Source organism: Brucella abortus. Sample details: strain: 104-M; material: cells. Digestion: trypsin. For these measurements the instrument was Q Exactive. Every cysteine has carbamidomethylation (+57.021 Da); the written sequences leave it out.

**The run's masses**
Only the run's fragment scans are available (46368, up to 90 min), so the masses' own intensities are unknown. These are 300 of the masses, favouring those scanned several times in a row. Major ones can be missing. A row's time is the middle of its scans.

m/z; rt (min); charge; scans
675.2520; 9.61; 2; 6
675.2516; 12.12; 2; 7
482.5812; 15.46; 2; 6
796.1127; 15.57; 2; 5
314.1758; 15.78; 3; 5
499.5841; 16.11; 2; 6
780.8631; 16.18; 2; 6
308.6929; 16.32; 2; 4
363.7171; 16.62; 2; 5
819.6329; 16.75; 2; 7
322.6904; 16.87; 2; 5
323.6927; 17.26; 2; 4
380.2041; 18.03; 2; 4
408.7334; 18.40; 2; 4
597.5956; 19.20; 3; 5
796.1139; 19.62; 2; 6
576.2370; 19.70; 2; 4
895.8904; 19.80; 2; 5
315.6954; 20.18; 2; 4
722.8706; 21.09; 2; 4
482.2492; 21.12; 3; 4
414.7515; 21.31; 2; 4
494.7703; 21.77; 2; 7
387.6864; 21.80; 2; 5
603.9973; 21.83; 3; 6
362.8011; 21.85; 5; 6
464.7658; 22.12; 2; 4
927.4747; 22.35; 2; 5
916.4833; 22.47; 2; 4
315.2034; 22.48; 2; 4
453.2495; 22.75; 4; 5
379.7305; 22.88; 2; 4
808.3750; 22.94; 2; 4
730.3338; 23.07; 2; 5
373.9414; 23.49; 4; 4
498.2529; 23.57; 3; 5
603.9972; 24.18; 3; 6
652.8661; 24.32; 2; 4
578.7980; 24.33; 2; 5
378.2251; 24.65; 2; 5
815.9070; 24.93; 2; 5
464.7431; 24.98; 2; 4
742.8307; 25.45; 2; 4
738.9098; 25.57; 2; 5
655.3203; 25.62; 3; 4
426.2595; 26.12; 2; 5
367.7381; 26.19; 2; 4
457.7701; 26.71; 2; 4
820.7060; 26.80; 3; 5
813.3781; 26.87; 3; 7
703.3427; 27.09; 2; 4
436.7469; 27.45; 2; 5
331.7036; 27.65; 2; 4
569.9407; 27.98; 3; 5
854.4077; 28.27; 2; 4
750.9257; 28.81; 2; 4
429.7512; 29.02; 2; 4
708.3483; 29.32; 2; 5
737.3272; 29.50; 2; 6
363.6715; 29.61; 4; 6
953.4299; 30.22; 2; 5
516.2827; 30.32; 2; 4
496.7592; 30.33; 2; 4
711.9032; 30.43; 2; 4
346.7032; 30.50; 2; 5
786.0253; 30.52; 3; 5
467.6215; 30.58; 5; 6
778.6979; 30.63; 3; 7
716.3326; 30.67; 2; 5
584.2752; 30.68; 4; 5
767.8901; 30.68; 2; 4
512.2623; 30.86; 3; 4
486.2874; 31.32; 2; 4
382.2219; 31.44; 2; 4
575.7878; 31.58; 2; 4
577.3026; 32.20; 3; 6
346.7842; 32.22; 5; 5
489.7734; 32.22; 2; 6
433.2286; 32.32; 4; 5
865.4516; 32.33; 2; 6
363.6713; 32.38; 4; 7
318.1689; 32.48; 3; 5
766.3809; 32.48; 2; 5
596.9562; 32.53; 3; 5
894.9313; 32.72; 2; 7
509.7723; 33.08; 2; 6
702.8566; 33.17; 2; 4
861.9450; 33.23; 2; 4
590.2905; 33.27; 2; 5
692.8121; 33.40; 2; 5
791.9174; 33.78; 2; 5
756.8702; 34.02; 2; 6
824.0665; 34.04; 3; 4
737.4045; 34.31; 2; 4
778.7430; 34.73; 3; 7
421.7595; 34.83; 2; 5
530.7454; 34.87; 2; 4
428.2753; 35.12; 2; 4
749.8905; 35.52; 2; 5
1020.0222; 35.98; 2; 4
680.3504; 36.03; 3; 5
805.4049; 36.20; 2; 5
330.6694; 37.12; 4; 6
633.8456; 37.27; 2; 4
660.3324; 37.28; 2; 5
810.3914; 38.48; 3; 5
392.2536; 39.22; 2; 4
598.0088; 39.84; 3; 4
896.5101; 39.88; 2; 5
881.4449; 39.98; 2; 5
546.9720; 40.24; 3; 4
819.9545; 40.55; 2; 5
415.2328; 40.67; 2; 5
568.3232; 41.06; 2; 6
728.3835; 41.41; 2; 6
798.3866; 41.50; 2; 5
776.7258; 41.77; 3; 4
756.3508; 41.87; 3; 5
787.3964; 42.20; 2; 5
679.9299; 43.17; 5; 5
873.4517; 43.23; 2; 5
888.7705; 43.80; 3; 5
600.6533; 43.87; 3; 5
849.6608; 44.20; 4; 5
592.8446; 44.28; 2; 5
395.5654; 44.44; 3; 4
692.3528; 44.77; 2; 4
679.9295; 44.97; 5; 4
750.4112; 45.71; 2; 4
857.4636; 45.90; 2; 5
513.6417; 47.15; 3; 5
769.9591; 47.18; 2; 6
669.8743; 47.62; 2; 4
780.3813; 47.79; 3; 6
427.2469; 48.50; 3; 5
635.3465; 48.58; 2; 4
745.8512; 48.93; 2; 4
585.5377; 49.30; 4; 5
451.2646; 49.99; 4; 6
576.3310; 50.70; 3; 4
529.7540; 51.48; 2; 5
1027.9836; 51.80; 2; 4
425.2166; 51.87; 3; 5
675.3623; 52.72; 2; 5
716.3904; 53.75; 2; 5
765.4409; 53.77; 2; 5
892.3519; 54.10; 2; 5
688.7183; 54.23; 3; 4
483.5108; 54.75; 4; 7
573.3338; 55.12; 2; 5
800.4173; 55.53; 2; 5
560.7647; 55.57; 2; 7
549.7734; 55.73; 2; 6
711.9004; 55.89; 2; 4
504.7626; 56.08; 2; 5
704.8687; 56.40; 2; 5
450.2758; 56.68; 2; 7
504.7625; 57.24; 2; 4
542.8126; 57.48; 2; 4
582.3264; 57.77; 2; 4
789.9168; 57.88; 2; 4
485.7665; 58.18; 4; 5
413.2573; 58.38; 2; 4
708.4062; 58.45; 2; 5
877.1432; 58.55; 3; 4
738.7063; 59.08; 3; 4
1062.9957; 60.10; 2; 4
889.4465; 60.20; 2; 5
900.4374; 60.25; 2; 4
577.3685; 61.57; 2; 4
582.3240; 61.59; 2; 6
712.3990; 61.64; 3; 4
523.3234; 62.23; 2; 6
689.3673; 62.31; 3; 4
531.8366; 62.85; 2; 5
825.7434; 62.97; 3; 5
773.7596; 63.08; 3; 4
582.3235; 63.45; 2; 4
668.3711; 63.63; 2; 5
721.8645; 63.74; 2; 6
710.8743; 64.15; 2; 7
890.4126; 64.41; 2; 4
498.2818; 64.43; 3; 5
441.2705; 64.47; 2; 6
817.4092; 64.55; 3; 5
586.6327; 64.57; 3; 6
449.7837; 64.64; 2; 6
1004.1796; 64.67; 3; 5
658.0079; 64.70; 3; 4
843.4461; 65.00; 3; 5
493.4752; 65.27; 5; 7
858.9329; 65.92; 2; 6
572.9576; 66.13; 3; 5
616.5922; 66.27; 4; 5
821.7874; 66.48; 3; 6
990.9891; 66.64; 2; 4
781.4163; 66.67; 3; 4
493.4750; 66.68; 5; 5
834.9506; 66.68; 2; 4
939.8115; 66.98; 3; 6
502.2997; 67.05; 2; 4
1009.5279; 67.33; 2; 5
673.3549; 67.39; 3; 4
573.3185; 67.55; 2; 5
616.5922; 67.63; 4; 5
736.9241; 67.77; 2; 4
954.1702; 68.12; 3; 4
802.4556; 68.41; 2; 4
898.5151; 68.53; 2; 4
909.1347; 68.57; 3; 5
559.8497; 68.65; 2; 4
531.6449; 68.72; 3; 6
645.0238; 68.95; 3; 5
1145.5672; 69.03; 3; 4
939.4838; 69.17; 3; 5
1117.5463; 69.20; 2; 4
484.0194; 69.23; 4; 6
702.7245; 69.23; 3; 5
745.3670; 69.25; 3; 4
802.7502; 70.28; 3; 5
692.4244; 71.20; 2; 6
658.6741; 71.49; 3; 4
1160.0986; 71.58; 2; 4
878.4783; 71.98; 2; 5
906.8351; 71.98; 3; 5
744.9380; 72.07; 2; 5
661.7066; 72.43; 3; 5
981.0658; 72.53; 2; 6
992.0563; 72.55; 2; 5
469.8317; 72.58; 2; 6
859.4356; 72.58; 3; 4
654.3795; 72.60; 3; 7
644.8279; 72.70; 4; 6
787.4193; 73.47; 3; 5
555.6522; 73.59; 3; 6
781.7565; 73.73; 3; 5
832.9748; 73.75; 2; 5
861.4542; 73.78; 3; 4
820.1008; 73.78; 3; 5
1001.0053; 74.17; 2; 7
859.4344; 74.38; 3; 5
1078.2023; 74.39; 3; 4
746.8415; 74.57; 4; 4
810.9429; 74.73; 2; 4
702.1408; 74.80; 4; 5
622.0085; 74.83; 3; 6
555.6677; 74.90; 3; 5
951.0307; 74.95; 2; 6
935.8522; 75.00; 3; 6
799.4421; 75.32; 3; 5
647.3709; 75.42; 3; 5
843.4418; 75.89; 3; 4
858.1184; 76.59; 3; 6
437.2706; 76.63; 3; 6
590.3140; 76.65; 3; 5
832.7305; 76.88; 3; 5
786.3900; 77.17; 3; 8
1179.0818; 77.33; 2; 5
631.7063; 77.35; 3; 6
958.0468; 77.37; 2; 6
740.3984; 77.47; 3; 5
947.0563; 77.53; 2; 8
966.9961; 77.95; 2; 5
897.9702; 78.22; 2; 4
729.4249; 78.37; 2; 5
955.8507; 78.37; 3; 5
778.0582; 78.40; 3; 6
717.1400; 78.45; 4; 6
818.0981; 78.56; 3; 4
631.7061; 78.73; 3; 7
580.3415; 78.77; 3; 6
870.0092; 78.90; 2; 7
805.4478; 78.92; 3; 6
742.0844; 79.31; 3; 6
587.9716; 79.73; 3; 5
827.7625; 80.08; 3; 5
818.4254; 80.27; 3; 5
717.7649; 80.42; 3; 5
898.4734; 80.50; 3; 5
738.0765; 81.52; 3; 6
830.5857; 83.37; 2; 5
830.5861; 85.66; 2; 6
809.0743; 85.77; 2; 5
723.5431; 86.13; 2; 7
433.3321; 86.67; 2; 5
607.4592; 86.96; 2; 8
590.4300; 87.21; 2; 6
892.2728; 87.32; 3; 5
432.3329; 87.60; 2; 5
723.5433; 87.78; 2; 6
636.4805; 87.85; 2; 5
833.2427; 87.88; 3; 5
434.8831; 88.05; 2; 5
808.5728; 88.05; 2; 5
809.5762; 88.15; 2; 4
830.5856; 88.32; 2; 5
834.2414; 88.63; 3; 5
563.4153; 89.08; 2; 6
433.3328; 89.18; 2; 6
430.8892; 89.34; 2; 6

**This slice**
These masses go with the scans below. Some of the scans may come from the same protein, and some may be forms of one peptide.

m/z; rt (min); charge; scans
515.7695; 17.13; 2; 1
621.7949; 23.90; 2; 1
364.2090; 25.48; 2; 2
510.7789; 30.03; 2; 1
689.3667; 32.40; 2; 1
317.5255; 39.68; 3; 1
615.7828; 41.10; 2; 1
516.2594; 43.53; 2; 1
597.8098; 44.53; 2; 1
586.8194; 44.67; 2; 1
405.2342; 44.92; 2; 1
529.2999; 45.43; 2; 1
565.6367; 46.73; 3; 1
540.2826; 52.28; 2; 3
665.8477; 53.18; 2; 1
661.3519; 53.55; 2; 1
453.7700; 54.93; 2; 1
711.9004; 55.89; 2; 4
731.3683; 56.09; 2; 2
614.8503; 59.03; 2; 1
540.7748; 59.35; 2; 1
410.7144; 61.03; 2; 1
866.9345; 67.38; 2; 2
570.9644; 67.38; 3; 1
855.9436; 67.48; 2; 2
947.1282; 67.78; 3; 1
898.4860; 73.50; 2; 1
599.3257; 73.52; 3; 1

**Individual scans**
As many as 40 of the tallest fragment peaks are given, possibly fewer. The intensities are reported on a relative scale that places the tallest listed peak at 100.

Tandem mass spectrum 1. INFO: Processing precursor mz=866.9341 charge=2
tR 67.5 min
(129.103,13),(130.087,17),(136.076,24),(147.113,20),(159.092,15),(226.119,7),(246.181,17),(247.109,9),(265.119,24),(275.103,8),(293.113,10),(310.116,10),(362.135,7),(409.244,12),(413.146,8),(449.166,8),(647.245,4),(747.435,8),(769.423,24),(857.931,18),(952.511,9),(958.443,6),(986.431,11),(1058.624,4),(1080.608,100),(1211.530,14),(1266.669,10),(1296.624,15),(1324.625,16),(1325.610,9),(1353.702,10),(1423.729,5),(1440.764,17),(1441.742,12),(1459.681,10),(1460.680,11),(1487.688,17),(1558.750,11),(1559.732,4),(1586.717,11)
Labelled peaks: -
Candidate peptides: unidentified

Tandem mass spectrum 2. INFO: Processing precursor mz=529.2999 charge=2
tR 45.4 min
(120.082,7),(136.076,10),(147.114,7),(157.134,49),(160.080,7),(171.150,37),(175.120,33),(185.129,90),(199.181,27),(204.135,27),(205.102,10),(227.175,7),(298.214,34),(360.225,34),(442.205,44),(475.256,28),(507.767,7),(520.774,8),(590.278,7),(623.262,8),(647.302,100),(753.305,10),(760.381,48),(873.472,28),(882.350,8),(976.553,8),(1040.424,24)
Labelled peaks: 147.114 [y1+]; 157.134 [a2+]; 185.129 [b2+]; 199.181 [int LI-CO]; 204.135 [y2+]; 227.175 [int LI]; 298.214 [b3+]; 360.225 [y4+]; 475.256 [y5+]; 590.278 [y6+]; 647.302 [y7+]; 760.381 [y8+]; 873.472 [y9+]
Candidate peptides:
#1 LALIGDN[+0.9840]GVGK (very strong, 99%)
From: Putative ABC transporter ATP-binding protein BruAb1_1365 (BruAb1_1365, Q57CD8)

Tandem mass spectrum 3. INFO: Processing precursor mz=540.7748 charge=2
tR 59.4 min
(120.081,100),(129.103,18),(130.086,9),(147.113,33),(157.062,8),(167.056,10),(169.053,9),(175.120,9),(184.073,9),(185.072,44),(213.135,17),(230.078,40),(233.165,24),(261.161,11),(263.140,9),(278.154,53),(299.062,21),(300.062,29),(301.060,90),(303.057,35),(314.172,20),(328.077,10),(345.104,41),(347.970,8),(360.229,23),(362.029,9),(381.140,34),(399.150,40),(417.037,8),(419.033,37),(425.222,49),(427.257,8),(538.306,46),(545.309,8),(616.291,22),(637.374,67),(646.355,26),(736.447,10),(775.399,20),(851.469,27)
Labelled peaks: 120.081 [immonium F]; 129.103 [y1-H2O+]; 130.086 [y1-NH3+]; 147.113 [y1+]; 230.078 [b2+]; 233.165 [int LF-CO]; 261.161 [int LF]; 278.154 [y2+]; 314.172 [int DVV]; 328.077 [b3-NH3+]; 345.104 [b3+]; 360.229 [int VLF]; 425.222 [y3+]; 427.257 [int DVVL]; 538.306 [y4+]; 637.374 [y5+]; 736.447 [y6+]; 851.469 [y7+]
Candidate peptides:
#1 NN[+0.9840]DVVLFMK (weak, 55%)
#2 N[+0.9840]NDVVLFMK (weak, 45%)
The doubt is over which residue is modified.
From: Glutaredoxin (BruAb1_0848, Q57DS0)

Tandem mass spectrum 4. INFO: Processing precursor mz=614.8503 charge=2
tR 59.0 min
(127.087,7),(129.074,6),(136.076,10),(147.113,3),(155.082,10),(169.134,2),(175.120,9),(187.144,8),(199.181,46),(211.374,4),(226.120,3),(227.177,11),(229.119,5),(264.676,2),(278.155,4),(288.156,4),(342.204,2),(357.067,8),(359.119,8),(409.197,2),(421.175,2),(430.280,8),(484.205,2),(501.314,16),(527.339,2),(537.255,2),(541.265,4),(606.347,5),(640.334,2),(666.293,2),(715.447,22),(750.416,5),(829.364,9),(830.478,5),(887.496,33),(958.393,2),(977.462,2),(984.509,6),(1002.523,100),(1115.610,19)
Labelled peaks: 175.120 [y1+]; 199.181 [a2+]; 227.177 [b2+]; 229.119 [int LD]; 342.204 [b3+]; 430.280 [y4+]; 501.314 [y5+]; 715.447 [y7+]; 830.478 [y8+]; 887.496 [y9+]; 984.509 [y10-H2O+]; 1002.523 [y10+]; 1115.610 [y11+]
Candidate peptides:
#1 ILDGDTLAAALR (very strong, 99%)
From: Acetyltransferase, GNAT family (BruAb1_0126, Q57FP3)
Probably co-isolated: GPVSAEVAATEYEQMMK/3 at m/z 614.29, with 147.113 [y1+]; 155.082 [b2+]; 278.155 [y2+]; 409.197 [y3+]; 537.255 [y4+]; 541.265 [b6+]; 640.334 [b7+]; 666.293 [y5+]; 829.364 [y6+]

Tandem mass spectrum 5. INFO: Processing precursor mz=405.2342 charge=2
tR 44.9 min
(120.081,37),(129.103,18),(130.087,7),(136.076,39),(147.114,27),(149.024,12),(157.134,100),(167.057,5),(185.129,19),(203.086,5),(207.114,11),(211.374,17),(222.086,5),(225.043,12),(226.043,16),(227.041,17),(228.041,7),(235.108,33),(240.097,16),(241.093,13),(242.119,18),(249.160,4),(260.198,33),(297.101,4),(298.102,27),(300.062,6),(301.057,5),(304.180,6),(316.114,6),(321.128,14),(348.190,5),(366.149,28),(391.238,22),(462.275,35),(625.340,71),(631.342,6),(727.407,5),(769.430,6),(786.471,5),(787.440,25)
Labelled peaks: 129.103 [y1-H2O+]; 130.087 [y1-NH3+]; 136.076 [immonium Y]; 147.114 [y1+]; 157.134 [a2+]; 185.129 [b2+]; 203.086 [int AM]; 207.114 [int YA-CO]; 235.108 [int YA]; 260.198 [y2+]; 348.190 [b3+]; 366.149 [int YAM]; 391.238 [y3+]; 462.275 [y4+]; 625.340 [y5+]
Candidate peptides:
#1 ALYAMLK (very strong, 99%)
From: Acetyltransferase, GNAT family (BruAb1_0126, Q57FP3)

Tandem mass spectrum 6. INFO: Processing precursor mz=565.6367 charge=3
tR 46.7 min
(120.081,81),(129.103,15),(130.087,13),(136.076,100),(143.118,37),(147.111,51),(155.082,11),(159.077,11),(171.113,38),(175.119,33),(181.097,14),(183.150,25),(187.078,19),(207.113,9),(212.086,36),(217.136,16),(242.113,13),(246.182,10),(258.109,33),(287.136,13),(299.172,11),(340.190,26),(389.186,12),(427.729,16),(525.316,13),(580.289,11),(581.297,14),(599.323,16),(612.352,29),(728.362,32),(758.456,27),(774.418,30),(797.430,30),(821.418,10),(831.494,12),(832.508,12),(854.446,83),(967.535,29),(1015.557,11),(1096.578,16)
Labelled peaks: 120.081 [immonium F]; 129.103 [y1-H2O+]; 130.087 [y1-NH3+]; 143.118 [int LG-CO]; 147.111 [y1+]; 155.082 [int PG]; 171.113 [int LG]; 217.136 [a2+]; 242.113 [int PGS]; 340.190 [int PLE]; 389.186 [b4+]; 427.729 [y8++]; 525.316 [y4+]; 581.297 [int PGSPLE]; 599.323 [b6+]; 612.352 [y5+]; 728.362 [b7+]; 774.418 [y15++]; 797.430 [y7+]; 854.446 [y8+]; 967.535 [y9+]; 1096.578 [y10+]
Candidate peptides:
#1 FPGSPLELGGQSHLQK (very strong, 99%)
From: Acetyltransferase, GNAT family (BruAb1_0126, Q57FP3)

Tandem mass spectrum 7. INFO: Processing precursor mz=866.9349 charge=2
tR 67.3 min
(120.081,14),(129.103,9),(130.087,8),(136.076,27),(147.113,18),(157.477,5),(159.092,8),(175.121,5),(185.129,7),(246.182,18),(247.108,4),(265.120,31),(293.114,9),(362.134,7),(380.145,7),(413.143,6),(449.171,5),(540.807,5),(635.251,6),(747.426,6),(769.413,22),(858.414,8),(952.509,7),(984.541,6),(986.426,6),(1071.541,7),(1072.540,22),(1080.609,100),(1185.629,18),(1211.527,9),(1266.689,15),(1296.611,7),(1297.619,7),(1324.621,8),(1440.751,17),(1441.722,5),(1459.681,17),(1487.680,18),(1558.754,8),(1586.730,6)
Labelled peaks: -
Candidate peptides: unassigned

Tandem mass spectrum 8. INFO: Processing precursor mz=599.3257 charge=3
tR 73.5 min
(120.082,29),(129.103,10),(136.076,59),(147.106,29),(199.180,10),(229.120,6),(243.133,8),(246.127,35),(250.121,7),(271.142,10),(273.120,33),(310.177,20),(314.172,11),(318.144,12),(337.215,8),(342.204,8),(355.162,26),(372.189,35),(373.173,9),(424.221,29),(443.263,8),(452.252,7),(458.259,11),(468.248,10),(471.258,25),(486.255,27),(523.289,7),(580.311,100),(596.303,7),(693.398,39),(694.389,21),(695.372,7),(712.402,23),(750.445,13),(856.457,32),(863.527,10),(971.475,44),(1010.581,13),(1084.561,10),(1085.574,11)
Labelled peaks: 129.103 [y1-H2O+]; 136.076 [immonium Y]; 229.120 [int LD]; 271.142 [int GVN]; 273.120 [b3+]; 310.177 [y2+]; 342.204 [int ILD]; 355.162 [b4-NH3+]; 372.189 [b4+]; 424.221 [y3+]; 443.263 [a5+]; 471.258 [b5+]; 523.289 [y4+]; 580.311 [y5+]; 693.398 [y6+]; 694.389 [b7-H2O+]; 695.372 [b7-NH3+]; 712.402 [b7+]; 856.457 [y7+]; 1084.561 [y9+]; 1085.574 [b10-H2O+]
Candidate peptides:
#1 SGQVVQILDYLGVNYK (very strong, 99%)
From: Glutaredoxin (BruAb1_0848, Q57DS0)

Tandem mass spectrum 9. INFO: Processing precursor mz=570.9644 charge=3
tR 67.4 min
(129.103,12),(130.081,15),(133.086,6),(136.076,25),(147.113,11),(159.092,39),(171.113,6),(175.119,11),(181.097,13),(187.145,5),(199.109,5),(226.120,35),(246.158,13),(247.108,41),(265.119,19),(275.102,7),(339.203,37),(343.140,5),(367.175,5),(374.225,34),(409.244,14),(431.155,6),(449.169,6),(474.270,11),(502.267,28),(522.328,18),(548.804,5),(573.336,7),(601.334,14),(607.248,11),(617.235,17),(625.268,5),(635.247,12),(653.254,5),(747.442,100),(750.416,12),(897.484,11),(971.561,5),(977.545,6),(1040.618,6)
Labelled peaks: 129.103 [y1-H2O+]; 136.076 [immonium Y]; 147.113 [y1+]; 159.092 [immonium W]; 171.113 [int PT-CO]; 181.097 [int PT-H2O]; 199.109 [int PT]; 226.120 [int PQ]; 265.119 [a2+]; 275.102 [b2-H2O+]; 339.203 [int IPQ]; 374.225 [y6++]; 409.244 [y3+]; 449.169 [b4-H2O+]; 502.267 [int PQLY]; 522.328 [y4+]; 601.334 [int PQLYV]; 635.247 [b5-H2O+]; 653.254 [b5+]; 747.442 [y6+]; 1040.618 [y9-H2O+]
Candidate peptides:
#1 EYSSWPTIPQLYVK (strong, 90%)
From: Glutaredoxin (BruAb1_0848, Q57DS0)

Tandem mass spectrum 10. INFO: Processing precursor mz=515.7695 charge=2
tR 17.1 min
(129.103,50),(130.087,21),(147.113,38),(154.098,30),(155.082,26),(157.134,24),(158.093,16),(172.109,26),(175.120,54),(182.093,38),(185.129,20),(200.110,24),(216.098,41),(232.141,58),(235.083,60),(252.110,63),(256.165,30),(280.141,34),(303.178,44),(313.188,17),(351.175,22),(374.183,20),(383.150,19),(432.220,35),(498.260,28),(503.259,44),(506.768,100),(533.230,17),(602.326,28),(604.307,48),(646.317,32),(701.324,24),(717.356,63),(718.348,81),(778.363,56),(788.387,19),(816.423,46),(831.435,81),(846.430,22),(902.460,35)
Labelled peaks: 157.134 [int AL-CO]; 158.093 [y1-NH3+]; 172.109 [a2+]; 175.120 [y1+]; 182.093 [b2-H2O+]; 185.129 [int AL]; 216.098 [int NT]; 232.141 [y2+]; 303.178 [y3+]; 313.188 [b3+]; 432.220 [y4+]; 503.259 [y5+]; 506.768 [precursor-H2O++]; 604.307 [y6+]; 701.324 [y7-NH3+]; 718.348 [y7+]; 831.435 [y8+]
Candidate peptides:
#1 QALNTAEAGR (very strong, 99%)
From: Dihydrodipicolinate synthase family protein (BruAb2_0795, Q577J6)

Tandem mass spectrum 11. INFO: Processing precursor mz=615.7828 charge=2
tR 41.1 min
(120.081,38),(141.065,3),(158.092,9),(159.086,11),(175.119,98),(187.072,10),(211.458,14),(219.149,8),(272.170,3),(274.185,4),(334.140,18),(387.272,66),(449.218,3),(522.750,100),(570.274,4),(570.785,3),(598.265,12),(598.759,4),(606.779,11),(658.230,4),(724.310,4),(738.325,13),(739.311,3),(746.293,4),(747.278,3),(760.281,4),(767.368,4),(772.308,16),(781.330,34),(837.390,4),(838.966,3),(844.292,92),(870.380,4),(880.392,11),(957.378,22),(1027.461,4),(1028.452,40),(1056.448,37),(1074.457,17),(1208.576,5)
Labelled peaks: 120.081 [immonium F]; 158.092 [y1-NH3+]; 175.119 [y1+]; 187.072 [b2+]; 274.185 [y2+]; 334.140 [b3+]; 387.272 [y3+]; 449.218 [y8++]; 522.750 [y9++]; 606.779 [precursor-H2O++]; 724.310 [y6-NH3+]; 781.330 [y7-NH3+]; 844.292 [b8+]; 880.392 [y8-NH3+]; 957.378 [b9+]; 1027.461 [y9-NH3+]; 1028.452 [a10+]; 1056.448 [b10+]
Candidate peptides:
#1 GEFVGGCDIVR plus a sodium ion in place of a proton (+21.982 Da), site not determined (strong, 90%)
From: Glutaredoxin (BruAb1_0848, Q57DS0)

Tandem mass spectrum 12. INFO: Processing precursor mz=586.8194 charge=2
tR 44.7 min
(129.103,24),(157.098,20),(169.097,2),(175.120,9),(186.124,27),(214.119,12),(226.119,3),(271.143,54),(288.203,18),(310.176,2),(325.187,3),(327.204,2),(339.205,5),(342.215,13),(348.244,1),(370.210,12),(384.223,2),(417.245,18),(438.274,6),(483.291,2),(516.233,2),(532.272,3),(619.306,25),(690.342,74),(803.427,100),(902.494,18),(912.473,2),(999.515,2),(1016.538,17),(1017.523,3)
Labelled peaks: 129.103 [a2+]; 157.098 [b2+]; 175.120 [y1+]; 186.124 [int VN-CO]; 214.119 [int VN]; 271.143 [b3+]; 288.203 [y2+]; 327.204 [int NVL]; 342.215 [a4+]; 370.210 [b4+]; 417.245 [y3+]; 483.291 [b5+]; 532.272 [y4+]; 619.306 [y5+]; 690.342 [y6+]; 803.427 [y7+]; 902.494 [y8+]; 999.515 [y9-NH3+]; 1016.538 [y9+]
Candidate peptides:
#1 GVNVLASDELR (very strong, 99%)
From: Glutaredoxin (BruAb1_0848, Q57DS0)

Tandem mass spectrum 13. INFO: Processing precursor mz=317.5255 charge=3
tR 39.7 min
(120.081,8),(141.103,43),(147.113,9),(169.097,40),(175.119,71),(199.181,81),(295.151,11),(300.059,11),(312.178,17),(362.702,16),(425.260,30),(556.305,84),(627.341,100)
Labelled peaks: 141.103 [int PA-CO]; 169.097 [int PA]; 175.119 [y1+]; 199.181 [a2+]; 295.151 [y2-NH3+]; 312.178 [y2+]; 362.702 [y6++]; 425.260 [y3+]; 556.305 [y4+]; 627.341 [y5+]
Candidate peptides:
#1 LLPAMLHR (very strong, 99%)
From: Putative ABC transporter ATP-binding protein BruAb1_1365 (BruAb1_1365, Q57CD8)

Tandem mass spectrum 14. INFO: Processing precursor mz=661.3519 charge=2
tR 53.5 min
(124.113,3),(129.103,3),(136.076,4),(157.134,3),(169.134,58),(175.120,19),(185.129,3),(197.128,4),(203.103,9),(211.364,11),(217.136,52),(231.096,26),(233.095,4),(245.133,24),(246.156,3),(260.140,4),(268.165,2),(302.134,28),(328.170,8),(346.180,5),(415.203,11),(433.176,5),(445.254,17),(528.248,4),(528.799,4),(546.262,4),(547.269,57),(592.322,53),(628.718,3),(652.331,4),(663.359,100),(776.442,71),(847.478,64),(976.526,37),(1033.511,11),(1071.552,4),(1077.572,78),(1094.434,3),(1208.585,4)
Labelled peaks: 157.134 [int AI-CO]; 175.120 [y1+]; 185.129 [int AI]; 203.103 [int TE-CO]; 217.136 [a2+]; 231.096 [int TE]; 233.095 [int MT]; 245.133 [b2+]; 246.156 [y2+]; 302.134 [int TEA]; 328.170 [b3-H2O+]; 346.180 [b3+]; 433.176 [int MTEA]; 445.254 [y4+]; 528.248 [b5-H2O+]; 546.262 [b5+]; 592.322 [y5+]; 663.359 [y6+]; 776.442 [y7+]; 847.478 [y8+]; 976.526 [y9+]; 1077.572 [y10+]
Candidate peptides:
#1 LMTEAIAFAQAR (very strong, 99%)
From: Acetyltransferase, GNAT family (BruAb1_0126, Q57FP3)

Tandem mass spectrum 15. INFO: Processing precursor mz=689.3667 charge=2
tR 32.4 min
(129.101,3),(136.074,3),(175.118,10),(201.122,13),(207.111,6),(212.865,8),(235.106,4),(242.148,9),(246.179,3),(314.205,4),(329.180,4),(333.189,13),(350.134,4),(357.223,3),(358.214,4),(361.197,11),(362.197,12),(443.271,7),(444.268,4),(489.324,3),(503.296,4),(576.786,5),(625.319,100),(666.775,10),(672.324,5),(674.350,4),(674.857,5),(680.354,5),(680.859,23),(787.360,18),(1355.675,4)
Labelled peaks: -
Candidate peptides: no confident match

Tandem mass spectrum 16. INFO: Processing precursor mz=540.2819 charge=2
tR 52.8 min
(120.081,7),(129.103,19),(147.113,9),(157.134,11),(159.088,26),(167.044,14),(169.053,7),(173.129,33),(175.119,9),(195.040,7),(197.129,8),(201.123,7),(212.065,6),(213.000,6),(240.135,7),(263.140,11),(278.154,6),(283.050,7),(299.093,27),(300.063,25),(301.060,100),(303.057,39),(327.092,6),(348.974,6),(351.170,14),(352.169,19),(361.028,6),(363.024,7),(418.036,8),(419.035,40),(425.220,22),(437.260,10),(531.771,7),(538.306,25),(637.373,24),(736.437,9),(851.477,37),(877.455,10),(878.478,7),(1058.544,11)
Labelled peaks: 120.081 [immonium F]; 129.103 [y1-H2O+]; 147.113 [y1+]; 212.065 [b2-NH3+]; 278.154 [y2+]; 327.092 [b3-NH3+]; 425.220 [y3+]; 531.771 [precursor-NH3++]; 538.306 [y4+]; 637.373 [y5+]; 736.437 [y6+]; 851.477 [y7+]
Candidate peptides:
#1 NNDVVLFMK (very strong, 99%)
From: Glutaredoxin (BruAb1_0848, Q57DS0)

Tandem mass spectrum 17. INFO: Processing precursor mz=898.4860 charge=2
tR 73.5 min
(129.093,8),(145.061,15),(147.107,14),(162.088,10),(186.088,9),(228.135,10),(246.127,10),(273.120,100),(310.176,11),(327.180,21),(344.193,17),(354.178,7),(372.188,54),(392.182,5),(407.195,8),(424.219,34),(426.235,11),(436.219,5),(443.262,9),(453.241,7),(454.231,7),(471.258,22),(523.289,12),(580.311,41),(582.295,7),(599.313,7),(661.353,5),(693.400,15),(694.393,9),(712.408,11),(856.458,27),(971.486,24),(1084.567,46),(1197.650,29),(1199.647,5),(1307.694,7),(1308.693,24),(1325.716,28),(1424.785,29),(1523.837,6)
Same neutral mass as scan 8, at another charge and at about the same time. Shared peaks include that scan's b7+, y2+, y3+, y4+, y5+, y6+, y7+ and y9+.
Labelled peaks: 145.061 [b2+]; 186.088 [int GQ]; 228.135 [int QV]; 273.120 [b3+]; 310.176 [y2+]; 344.193 [a4+]; 354.178 [b4-H2O+]; 372.188 [b4+]; 392.182 [int LDY]; 407.195 [y3-NH3+]; 424.219 [y3+]; 443.262 [a5+]; 453.241 [b5-H2O+]; 454.231 [b5-NH3+]; 471.258 [b5+]; 523.289 [y4+]; 580.311 [y5+]; 582.295 [b6-NH3+]; 599.313 [b6+]; 693.400 [y6+]; 694.393 [b7-H2O+]; 712.408 [b7+]; 856.458 [y7+]; 971.486 [y8+]; 1084.567 [y9+]; 1197.650 [y10+]; 1199.647 [b11-NH3+]; 1307.694 [y11-H2O+]; 1308.693 [y11-NH3+]; 1325.716 [y11+]; 1424.785 [y12+]; 1523.837 [y13+]
Candidate peptides:
#1 SGQVVQILDYLGVNYK (very strong, 99%)
From: Glutaredoxin (BruAb1_0848, Q57DS0)

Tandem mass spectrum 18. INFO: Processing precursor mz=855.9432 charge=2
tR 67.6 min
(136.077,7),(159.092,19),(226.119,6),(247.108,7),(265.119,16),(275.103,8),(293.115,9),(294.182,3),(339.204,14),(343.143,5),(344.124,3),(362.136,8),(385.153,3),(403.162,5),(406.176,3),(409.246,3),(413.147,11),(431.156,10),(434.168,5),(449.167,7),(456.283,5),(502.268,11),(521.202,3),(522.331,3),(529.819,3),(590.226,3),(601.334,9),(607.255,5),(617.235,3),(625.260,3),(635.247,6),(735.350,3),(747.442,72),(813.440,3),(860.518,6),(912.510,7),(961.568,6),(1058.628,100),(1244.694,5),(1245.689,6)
Same neutral mass as scan 9, in a different charge state and at about the same time. Shared peaks include that scan's y3+, y4+ and y6+.
Labelled peaks: 136.077 [immonium Y]; 159.092 [immonium W]; 226.119 [int PQ]; 265.119 [a2+]; 275.103 [b2-H2O+]; 293.115 [b2+]; 339.204 [int IPQ]; 362.136 [b3-H2O+]; 409.246 [y3+]; 449.167 [b4-H2O+]; 502.268 [int PQLY]; 522.331 [y4+]; 529.819 [y9++]; 601.334 [int PQLYV]; 635.247 [b5-H2O+]; 747.442 [y6+]; 860.518 [y7+]; 961.568 [y8+]; 1058.628 [y9+]; 1244.694 [y10+]; 1245.689 [y10+ isotope]
Candidate peptides:
#1 EYSSWPTIPQLYVK (very strong, 99%)
From: Glutaredoxin (BruAb1_0848, Q57DS0)

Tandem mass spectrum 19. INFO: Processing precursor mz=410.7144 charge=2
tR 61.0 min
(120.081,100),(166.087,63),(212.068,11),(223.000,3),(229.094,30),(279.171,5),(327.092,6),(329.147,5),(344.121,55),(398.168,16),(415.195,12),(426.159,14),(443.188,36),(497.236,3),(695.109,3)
Labelled peaks: 120.081 [immonium F]; 166.087 [y1+]; 212.068 [b2-NH3+]; 229.094 [b2+]; 279.171 [y2+]; 327.092 [b3-NH3+]; 329.147 [int NDV]; 344.121 [b3+]; 415.195 [a4+]; 426.159 [b4-NH3+]; 443.188 [b4+]
Candidate peptides:
#1 NNDVVLF (very strong, 99%)
From: Glutaredoxin (BruAb1_0848, Q57DS0)

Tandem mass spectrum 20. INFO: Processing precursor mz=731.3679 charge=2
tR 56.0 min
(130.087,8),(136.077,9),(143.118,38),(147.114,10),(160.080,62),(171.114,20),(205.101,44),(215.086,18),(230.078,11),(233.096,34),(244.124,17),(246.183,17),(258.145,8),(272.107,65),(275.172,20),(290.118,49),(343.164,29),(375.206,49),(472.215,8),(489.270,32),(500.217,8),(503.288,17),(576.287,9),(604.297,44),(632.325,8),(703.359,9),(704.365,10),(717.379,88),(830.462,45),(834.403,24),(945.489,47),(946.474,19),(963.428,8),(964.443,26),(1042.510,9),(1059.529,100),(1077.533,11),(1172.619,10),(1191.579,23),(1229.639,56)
Labelled peaks: 130.087 [y1-NH3+]; 143.118 [int GI-CO]; 147.114 [y1+]; 171.114 [int GI]; 205.101 [a2+]; 215.086 [b2-H2O+]; 230.078 [int ND]; 233.096 [b2+]; 246.183 [y2+]; 272.107 [b3-H2O+]; 290.118 [b3+]; 343.164 [int IND]; 489.270 [y4+]; 500.217 [b5-NH3+]; 604.297 [y5+]; 717.379 [y6+]; 830.462 [y7+]; 945.489 [y8+]; 1042.510 [y9-NH3+]; 1059.529 [y9+]; 1172.619 [y10+]; 1229.639 [y11+]
Candidate peptides:
#1 MTGINDIIDNEVK (very strong, 99%)
From: Glutaredoxin (BruAb1_0848, Q57DS0)

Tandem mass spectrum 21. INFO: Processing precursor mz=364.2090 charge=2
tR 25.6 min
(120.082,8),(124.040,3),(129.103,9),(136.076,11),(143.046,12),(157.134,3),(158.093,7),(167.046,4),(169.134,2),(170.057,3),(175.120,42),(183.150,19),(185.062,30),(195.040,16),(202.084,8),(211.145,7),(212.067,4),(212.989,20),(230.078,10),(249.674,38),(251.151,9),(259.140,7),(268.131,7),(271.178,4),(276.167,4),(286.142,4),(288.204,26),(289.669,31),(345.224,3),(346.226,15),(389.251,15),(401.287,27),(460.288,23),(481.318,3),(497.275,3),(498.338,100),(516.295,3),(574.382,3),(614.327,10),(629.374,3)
Labelled peaks: -
Candidate peptides: no reliable match

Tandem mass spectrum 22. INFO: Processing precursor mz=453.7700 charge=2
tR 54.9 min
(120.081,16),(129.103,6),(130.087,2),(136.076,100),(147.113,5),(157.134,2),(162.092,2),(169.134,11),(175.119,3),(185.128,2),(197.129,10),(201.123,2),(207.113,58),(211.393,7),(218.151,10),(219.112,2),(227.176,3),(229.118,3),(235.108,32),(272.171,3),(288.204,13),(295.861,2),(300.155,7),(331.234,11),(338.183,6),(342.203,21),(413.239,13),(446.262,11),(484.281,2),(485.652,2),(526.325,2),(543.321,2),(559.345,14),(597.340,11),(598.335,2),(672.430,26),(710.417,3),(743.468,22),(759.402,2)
Labelled peaks: 129.103 [y1-H2O+]; 130.087 [y1-NH3+]; 136.076 [immonium Y]; 147.113 [y1+]; 157.134 [int AL-CO]; 185.128 [int AL]; 201.123 [y2-NH3+]; 207.113 [a2+]; 218.151 [y2+]; 227.176 [int LL]; 229.118 [int LD]; 235.108 [b2+]; 300.155 [int DLA]; 331.234 [y3+]; 342.203 [int LLD]; 413.239 [int ALLD]; 446.262 [y4+]; 559.345 [y5+]; 672.430 [y6+]; 743.468 [y7+]
Candidate peptides:
#1 YALLDLAK (very strong, 99%)
From: Dihydrodipicolinate synthase family protein (BruAb2_0795, Q577J6)

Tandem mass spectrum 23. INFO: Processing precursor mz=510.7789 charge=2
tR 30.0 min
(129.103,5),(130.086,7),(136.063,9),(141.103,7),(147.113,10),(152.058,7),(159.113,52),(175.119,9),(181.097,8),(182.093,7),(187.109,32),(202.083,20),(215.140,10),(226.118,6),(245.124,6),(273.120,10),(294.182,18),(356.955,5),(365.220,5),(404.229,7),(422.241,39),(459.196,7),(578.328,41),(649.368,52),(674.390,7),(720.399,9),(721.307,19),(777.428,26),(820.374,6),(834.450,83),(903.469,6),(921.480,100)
Labelled peaks: 129.103 [y1-H2O+]; 130.086 [y1-NH3+]; 147.113 [y1+]; 159.113 [a2+]; 187.109 [b2+]; 202.083 [int SGG]; 226.118 [b3-H2O+]; 273.120 [int SGGA]; 294.182 [y2+]; 365.220 [y3+]; 404.229 [y4-H2O+]; 422.241 [y4+]; 578.328 [y6+]; 649.368 [y7+]; 720.399 [y8+]; 777.428 [y9+]; 834.450 [y10+]; 903.469 [y11-H2O+]; 921.480 [y11+]
Candidate peptides:
#1 VSGGAAGVGAFK (very strong, 99%)
From: Dihydrodipicolinate synthase family protein (BruAb2_0795, Q577J6)

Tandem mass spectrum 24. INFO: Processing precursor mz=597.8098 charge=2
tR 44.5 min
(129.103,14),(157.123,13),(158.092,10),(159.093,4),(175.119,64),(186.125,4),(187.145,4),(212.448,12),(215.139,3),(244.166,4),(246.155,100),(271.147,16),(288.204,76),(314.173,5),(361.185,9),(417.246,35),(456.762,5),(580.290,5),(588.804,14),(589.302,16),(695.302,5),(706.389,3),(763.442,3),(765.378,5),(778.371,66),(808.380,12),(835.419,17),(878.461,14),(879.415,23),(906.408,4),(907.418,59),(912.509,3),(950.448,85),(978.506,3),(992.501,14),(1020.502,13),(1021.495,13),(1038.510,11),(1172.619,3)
Labelled peaks: -
Candidate peptides: no peptide assigned

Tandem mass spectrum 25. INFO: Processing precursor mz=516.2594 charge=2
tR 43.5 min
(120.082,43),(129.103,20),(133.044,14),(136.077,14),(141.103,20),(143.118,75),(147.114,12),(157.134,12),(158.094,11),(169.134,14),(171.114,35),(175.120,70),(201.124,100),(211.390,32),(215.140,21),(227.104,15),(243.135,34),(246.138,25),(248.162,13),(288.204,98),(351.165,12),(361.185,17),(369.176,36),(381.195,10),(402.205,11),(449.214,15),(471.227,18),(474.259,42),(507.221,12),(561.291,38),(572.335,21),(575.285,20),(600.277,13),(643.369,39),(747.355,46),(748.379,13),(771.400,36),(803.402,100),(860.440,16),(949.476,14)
Labelled peaks: 120.082 [immonium F]; 133.044 [immonium C(cam)]; 158.094 [y1-NH3+]; 175.120 [y1+]; 201.124 [a2+]; 288.204 [y2+]; 402.205 [y6++]; 572.335 [y4+]; 643.369 [y5+]; 803.402 [y6+]
Candidate peptides:
#1 DICAFHLR (strong, 90%)
From: Acetyltransferase, GNAT family (BruAb1_0126, Q57FP3)

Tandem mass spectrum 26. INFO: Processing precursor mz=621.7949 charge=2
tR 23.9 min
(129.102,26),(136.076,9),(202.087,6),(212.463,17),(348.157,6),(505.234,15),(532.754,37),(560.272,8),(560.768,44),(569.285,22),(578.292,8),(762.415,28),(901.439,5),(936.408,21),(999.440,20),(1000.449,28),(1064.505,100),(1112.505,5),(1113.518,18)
Labelled peaks: -
Candidate peptides: unidentified

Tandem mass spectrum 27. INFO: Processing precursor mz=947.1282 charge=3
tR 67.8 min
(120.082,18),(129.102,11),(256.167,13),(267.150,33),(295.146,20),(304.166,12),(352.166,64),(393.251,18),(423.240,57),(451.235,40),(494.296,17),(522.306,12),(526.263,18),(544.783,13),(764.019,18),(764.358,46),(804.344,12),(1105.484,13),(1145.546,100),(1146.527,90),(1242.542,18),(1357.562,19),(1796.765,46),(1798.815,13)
Labelled peaks: 120.082 [immonium F]; 256.167 [int GVV]; 267.150 [a2+]; 295.146 [b2+]; 304.166 [int FGV]; 352.166 [b3+]; 393.251 [int VVPP]; 423.240 [a4+]; 451.235 [b4+]; 494.296 [int PPVVT]; 526.263 [y4+]; 804.344 [y6+]; 1105.484 [y9+]; 1145.546 [y20++]; 1242.542 [y10+]; 1357.562 [y11+]; 1796.765 [y15+]
Candidate peptides:
#1 FFGVVPPVVTPLNDDHSVDYDSYTR (strong, 90%)
From: Dihydrodipicolinate synthase family protein (BruAb2_0795, Q577J6)

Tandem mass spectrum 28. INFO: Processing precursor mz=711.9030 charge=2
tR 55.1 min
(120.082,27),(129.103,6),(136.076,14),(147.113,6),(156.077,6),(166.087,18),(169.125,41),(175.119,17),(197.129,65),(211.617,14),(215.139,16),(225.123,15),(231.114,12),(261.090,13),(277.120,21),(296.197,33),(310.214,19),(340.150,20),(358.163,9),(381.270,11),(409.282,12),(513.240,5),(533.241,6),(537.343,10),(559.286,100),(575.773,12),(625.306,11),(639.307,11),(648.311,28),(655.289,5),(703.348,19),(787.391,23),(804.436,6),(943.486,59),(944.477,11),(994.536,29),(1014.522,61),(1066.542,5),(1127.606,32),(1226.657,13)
Labelled peaks: 175.119 [y1+]; 197.129 [b2+]; 296.197 [b3+]; 310.214 [int PVI]; 409.282 [b4+]; 537.343 [b6+]; 559.286 [y5+]; 787.391 [y7+]; 943.486 [y9+]; 1014.522 [y10+]; 1127.606 [y11+]
Candidate peptides:
#1 VPVIAGVIDPATDR (very strong, 99%)
From: Dihydrodipicolinate synthase family protein (BruAb2_0795, Q577J6)

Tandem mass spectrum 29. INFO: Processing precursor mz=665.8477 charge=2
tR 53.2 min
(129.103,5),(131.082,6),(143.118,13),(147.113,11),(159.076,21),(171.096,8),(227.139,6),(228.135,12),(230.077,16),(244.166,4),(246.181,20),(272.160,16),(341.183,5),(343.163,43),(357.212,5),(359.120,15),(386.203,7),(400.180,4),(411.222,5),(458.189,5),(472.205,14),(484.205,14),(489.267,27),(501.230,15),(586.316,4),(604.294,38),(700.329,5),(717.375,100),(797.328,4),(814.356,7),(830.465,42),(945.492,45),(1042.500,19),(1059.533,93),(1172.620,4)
Against scan 20, this peptide measures about 131.04 Da lighter. The peaks in common include that scan's y2+, y4+, y5+, y6+, y7+, y8+, y9+ and y10+. Shifted by that mass: scan 20's b3+ to 159.076 (b2+ here).
Labelled peaks: 129.103 [y1-H2O+]; 131.082 [a2+]; 147.113 [y1+]; 159.076 [b2+]; 228.135 [int IN]; 230.077 [int ND]; 244.166 [a3+]; 246.181 [y2+]; 272.160 [b3+]; 343.163 [int IND]; 357.212 [y3-H2O+]; 359.120 [int DNE]; 386.203 [b4+]; 400.180 [int GIND]; 458.189 [int DNEV]; 472.205 [int IDNE]; 484.205 [b5-NH3+]; 489.267 [y4+]; 501.230 [b5+]; 604.294 [y5+]; 717.375 [y6+]; 830.465 [y7+]; 945.492 [y8+]; 1042.500 [y9-NH3+]; 1059.533 [y9+]; 1172.620 [y10+]
Candidate peptides:
#1 TGINDIIDNEVK (very strong, 99%)
From: Glutaredoxin (BruAb1_0848, Q57DS0)

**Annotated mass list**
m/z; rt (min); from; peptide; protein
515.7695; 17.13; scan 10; QALNTAEAGR; Dihydrodipicolinate synthase family protein (Q577J6)
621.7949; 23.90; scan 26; unknown; -
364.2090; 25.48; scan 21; unknown; -
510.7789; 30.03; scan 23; VSGGAAGVGAFK; Dihydrodipicolinate synthase family protein (Q577J6)
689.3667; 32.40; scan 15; unknown; -
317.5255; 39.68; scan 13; LLPAMLHR; BruAb1_1365
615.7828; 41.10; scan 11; GEFVGGCDIVR plus a sodium ion in place of a proton (+21.982 Da), site not determined; Glutaredoxin (Q57DS0)
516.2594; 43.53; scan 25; DICAFHLR; Acetyltransferase, GNAT family (Q57FP3)
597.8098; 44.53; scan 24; unknown; -
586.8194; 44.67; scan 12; GVNVLASDELR; Glutaredoxin (Q57DS0)
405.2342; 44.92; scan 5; ALYAMLK; Acetyltransferase, GNAT family (Q57FP3)
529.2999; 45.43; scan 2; LALIGDN[+0.9840]GVGK; BruAb1_1365
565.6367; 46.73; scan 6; FPGSPLELGGQSHLQK; Acetyltransferase, GNAT family (Q57FP3)
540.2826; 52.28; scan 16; NNDVVLFMK; Glutaredoxin (Q57DS0)
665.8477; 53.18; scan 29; TGINDIIDNEVK; Glutaredoxin (Q57DS0)
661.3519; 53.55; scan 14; LMTEAIAFAQAR; Acetyltransferase, GNAT family (Q57FP3)
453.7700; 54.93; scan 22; YALLDLAK; Dihydrodipicolinate synthase family protein (Q577J6)
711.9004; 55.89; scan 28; VPVIAGVIDPATDR; Dihydrodipicolinate synthase family protein (Q577J6)
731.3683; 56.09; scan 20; MTGINDIIDNEVK; Glutaredoxin (Q57DS0)
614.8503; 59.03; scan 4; ILDGDTLAAALR; Acetyltransferase, GNAT family (Q57FP3)
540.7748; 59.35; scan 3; NN[+0.9840]DVVLFMK (site uncertain); Glutaredoxin (Q57DS0)
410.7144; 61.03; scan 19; NNDVVLF; Glutaredoxin (Q57DS0)
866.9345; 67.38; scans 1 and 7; unknown; -
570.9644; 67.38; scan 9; EYSSWPTIPQLYVK; Glutaredoxin (Q57DS0)
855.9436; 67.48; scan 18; EYSSWPTIPQLYVK; Glutaredoxin (Q57DS0)
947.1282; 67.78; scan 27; FFGVVPPVVTPLNDDHSVDYDSYTR; Dihydrodipicolinate synthase family protein (Q577J6)
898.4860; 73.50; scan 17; SGQVVQILDYLGVNYK; Glutaredoxin (Q57DS0)
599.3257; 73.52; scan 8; SGQVVQILDYLGVNYK; Glutaredoxin (Q57DS0)

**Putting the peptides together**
- Scans 2 and 13: 2 peptides of Putative ABC transporter ATP-binding protein BruAb1_1365 (BruAb1_1365, Q57CD8). These scans cover residues 33-43 and 212-219 of its 239 residues.
- Scans 3, 8, 9, 11, 12, 16, 17, 18, 19, 20 and 29: 8 peptides of Glutaredoxin (BruAb1_0848, Q57DS0). These scans cover residues 21-42, 53-79 and 84-108 of its 130 residues.
- Scans 4, 5, 6, 14 and 25: 5 peptides of Acetyltransferase, GNAT family (BruAb1_0126, Q57FP3). These scans cover residues 20-26, 47-66 and 96-123 of its 155 residues.
- Scans 10, 22, 23, 27 and 28: 5 peptides of Dihydrodipicolinate synthase family protein (BruAb2_0795, Q577J6). These scans cover residues 4-28, 73-86, 174-181, 254-265 and 284-293 of its 305 residues.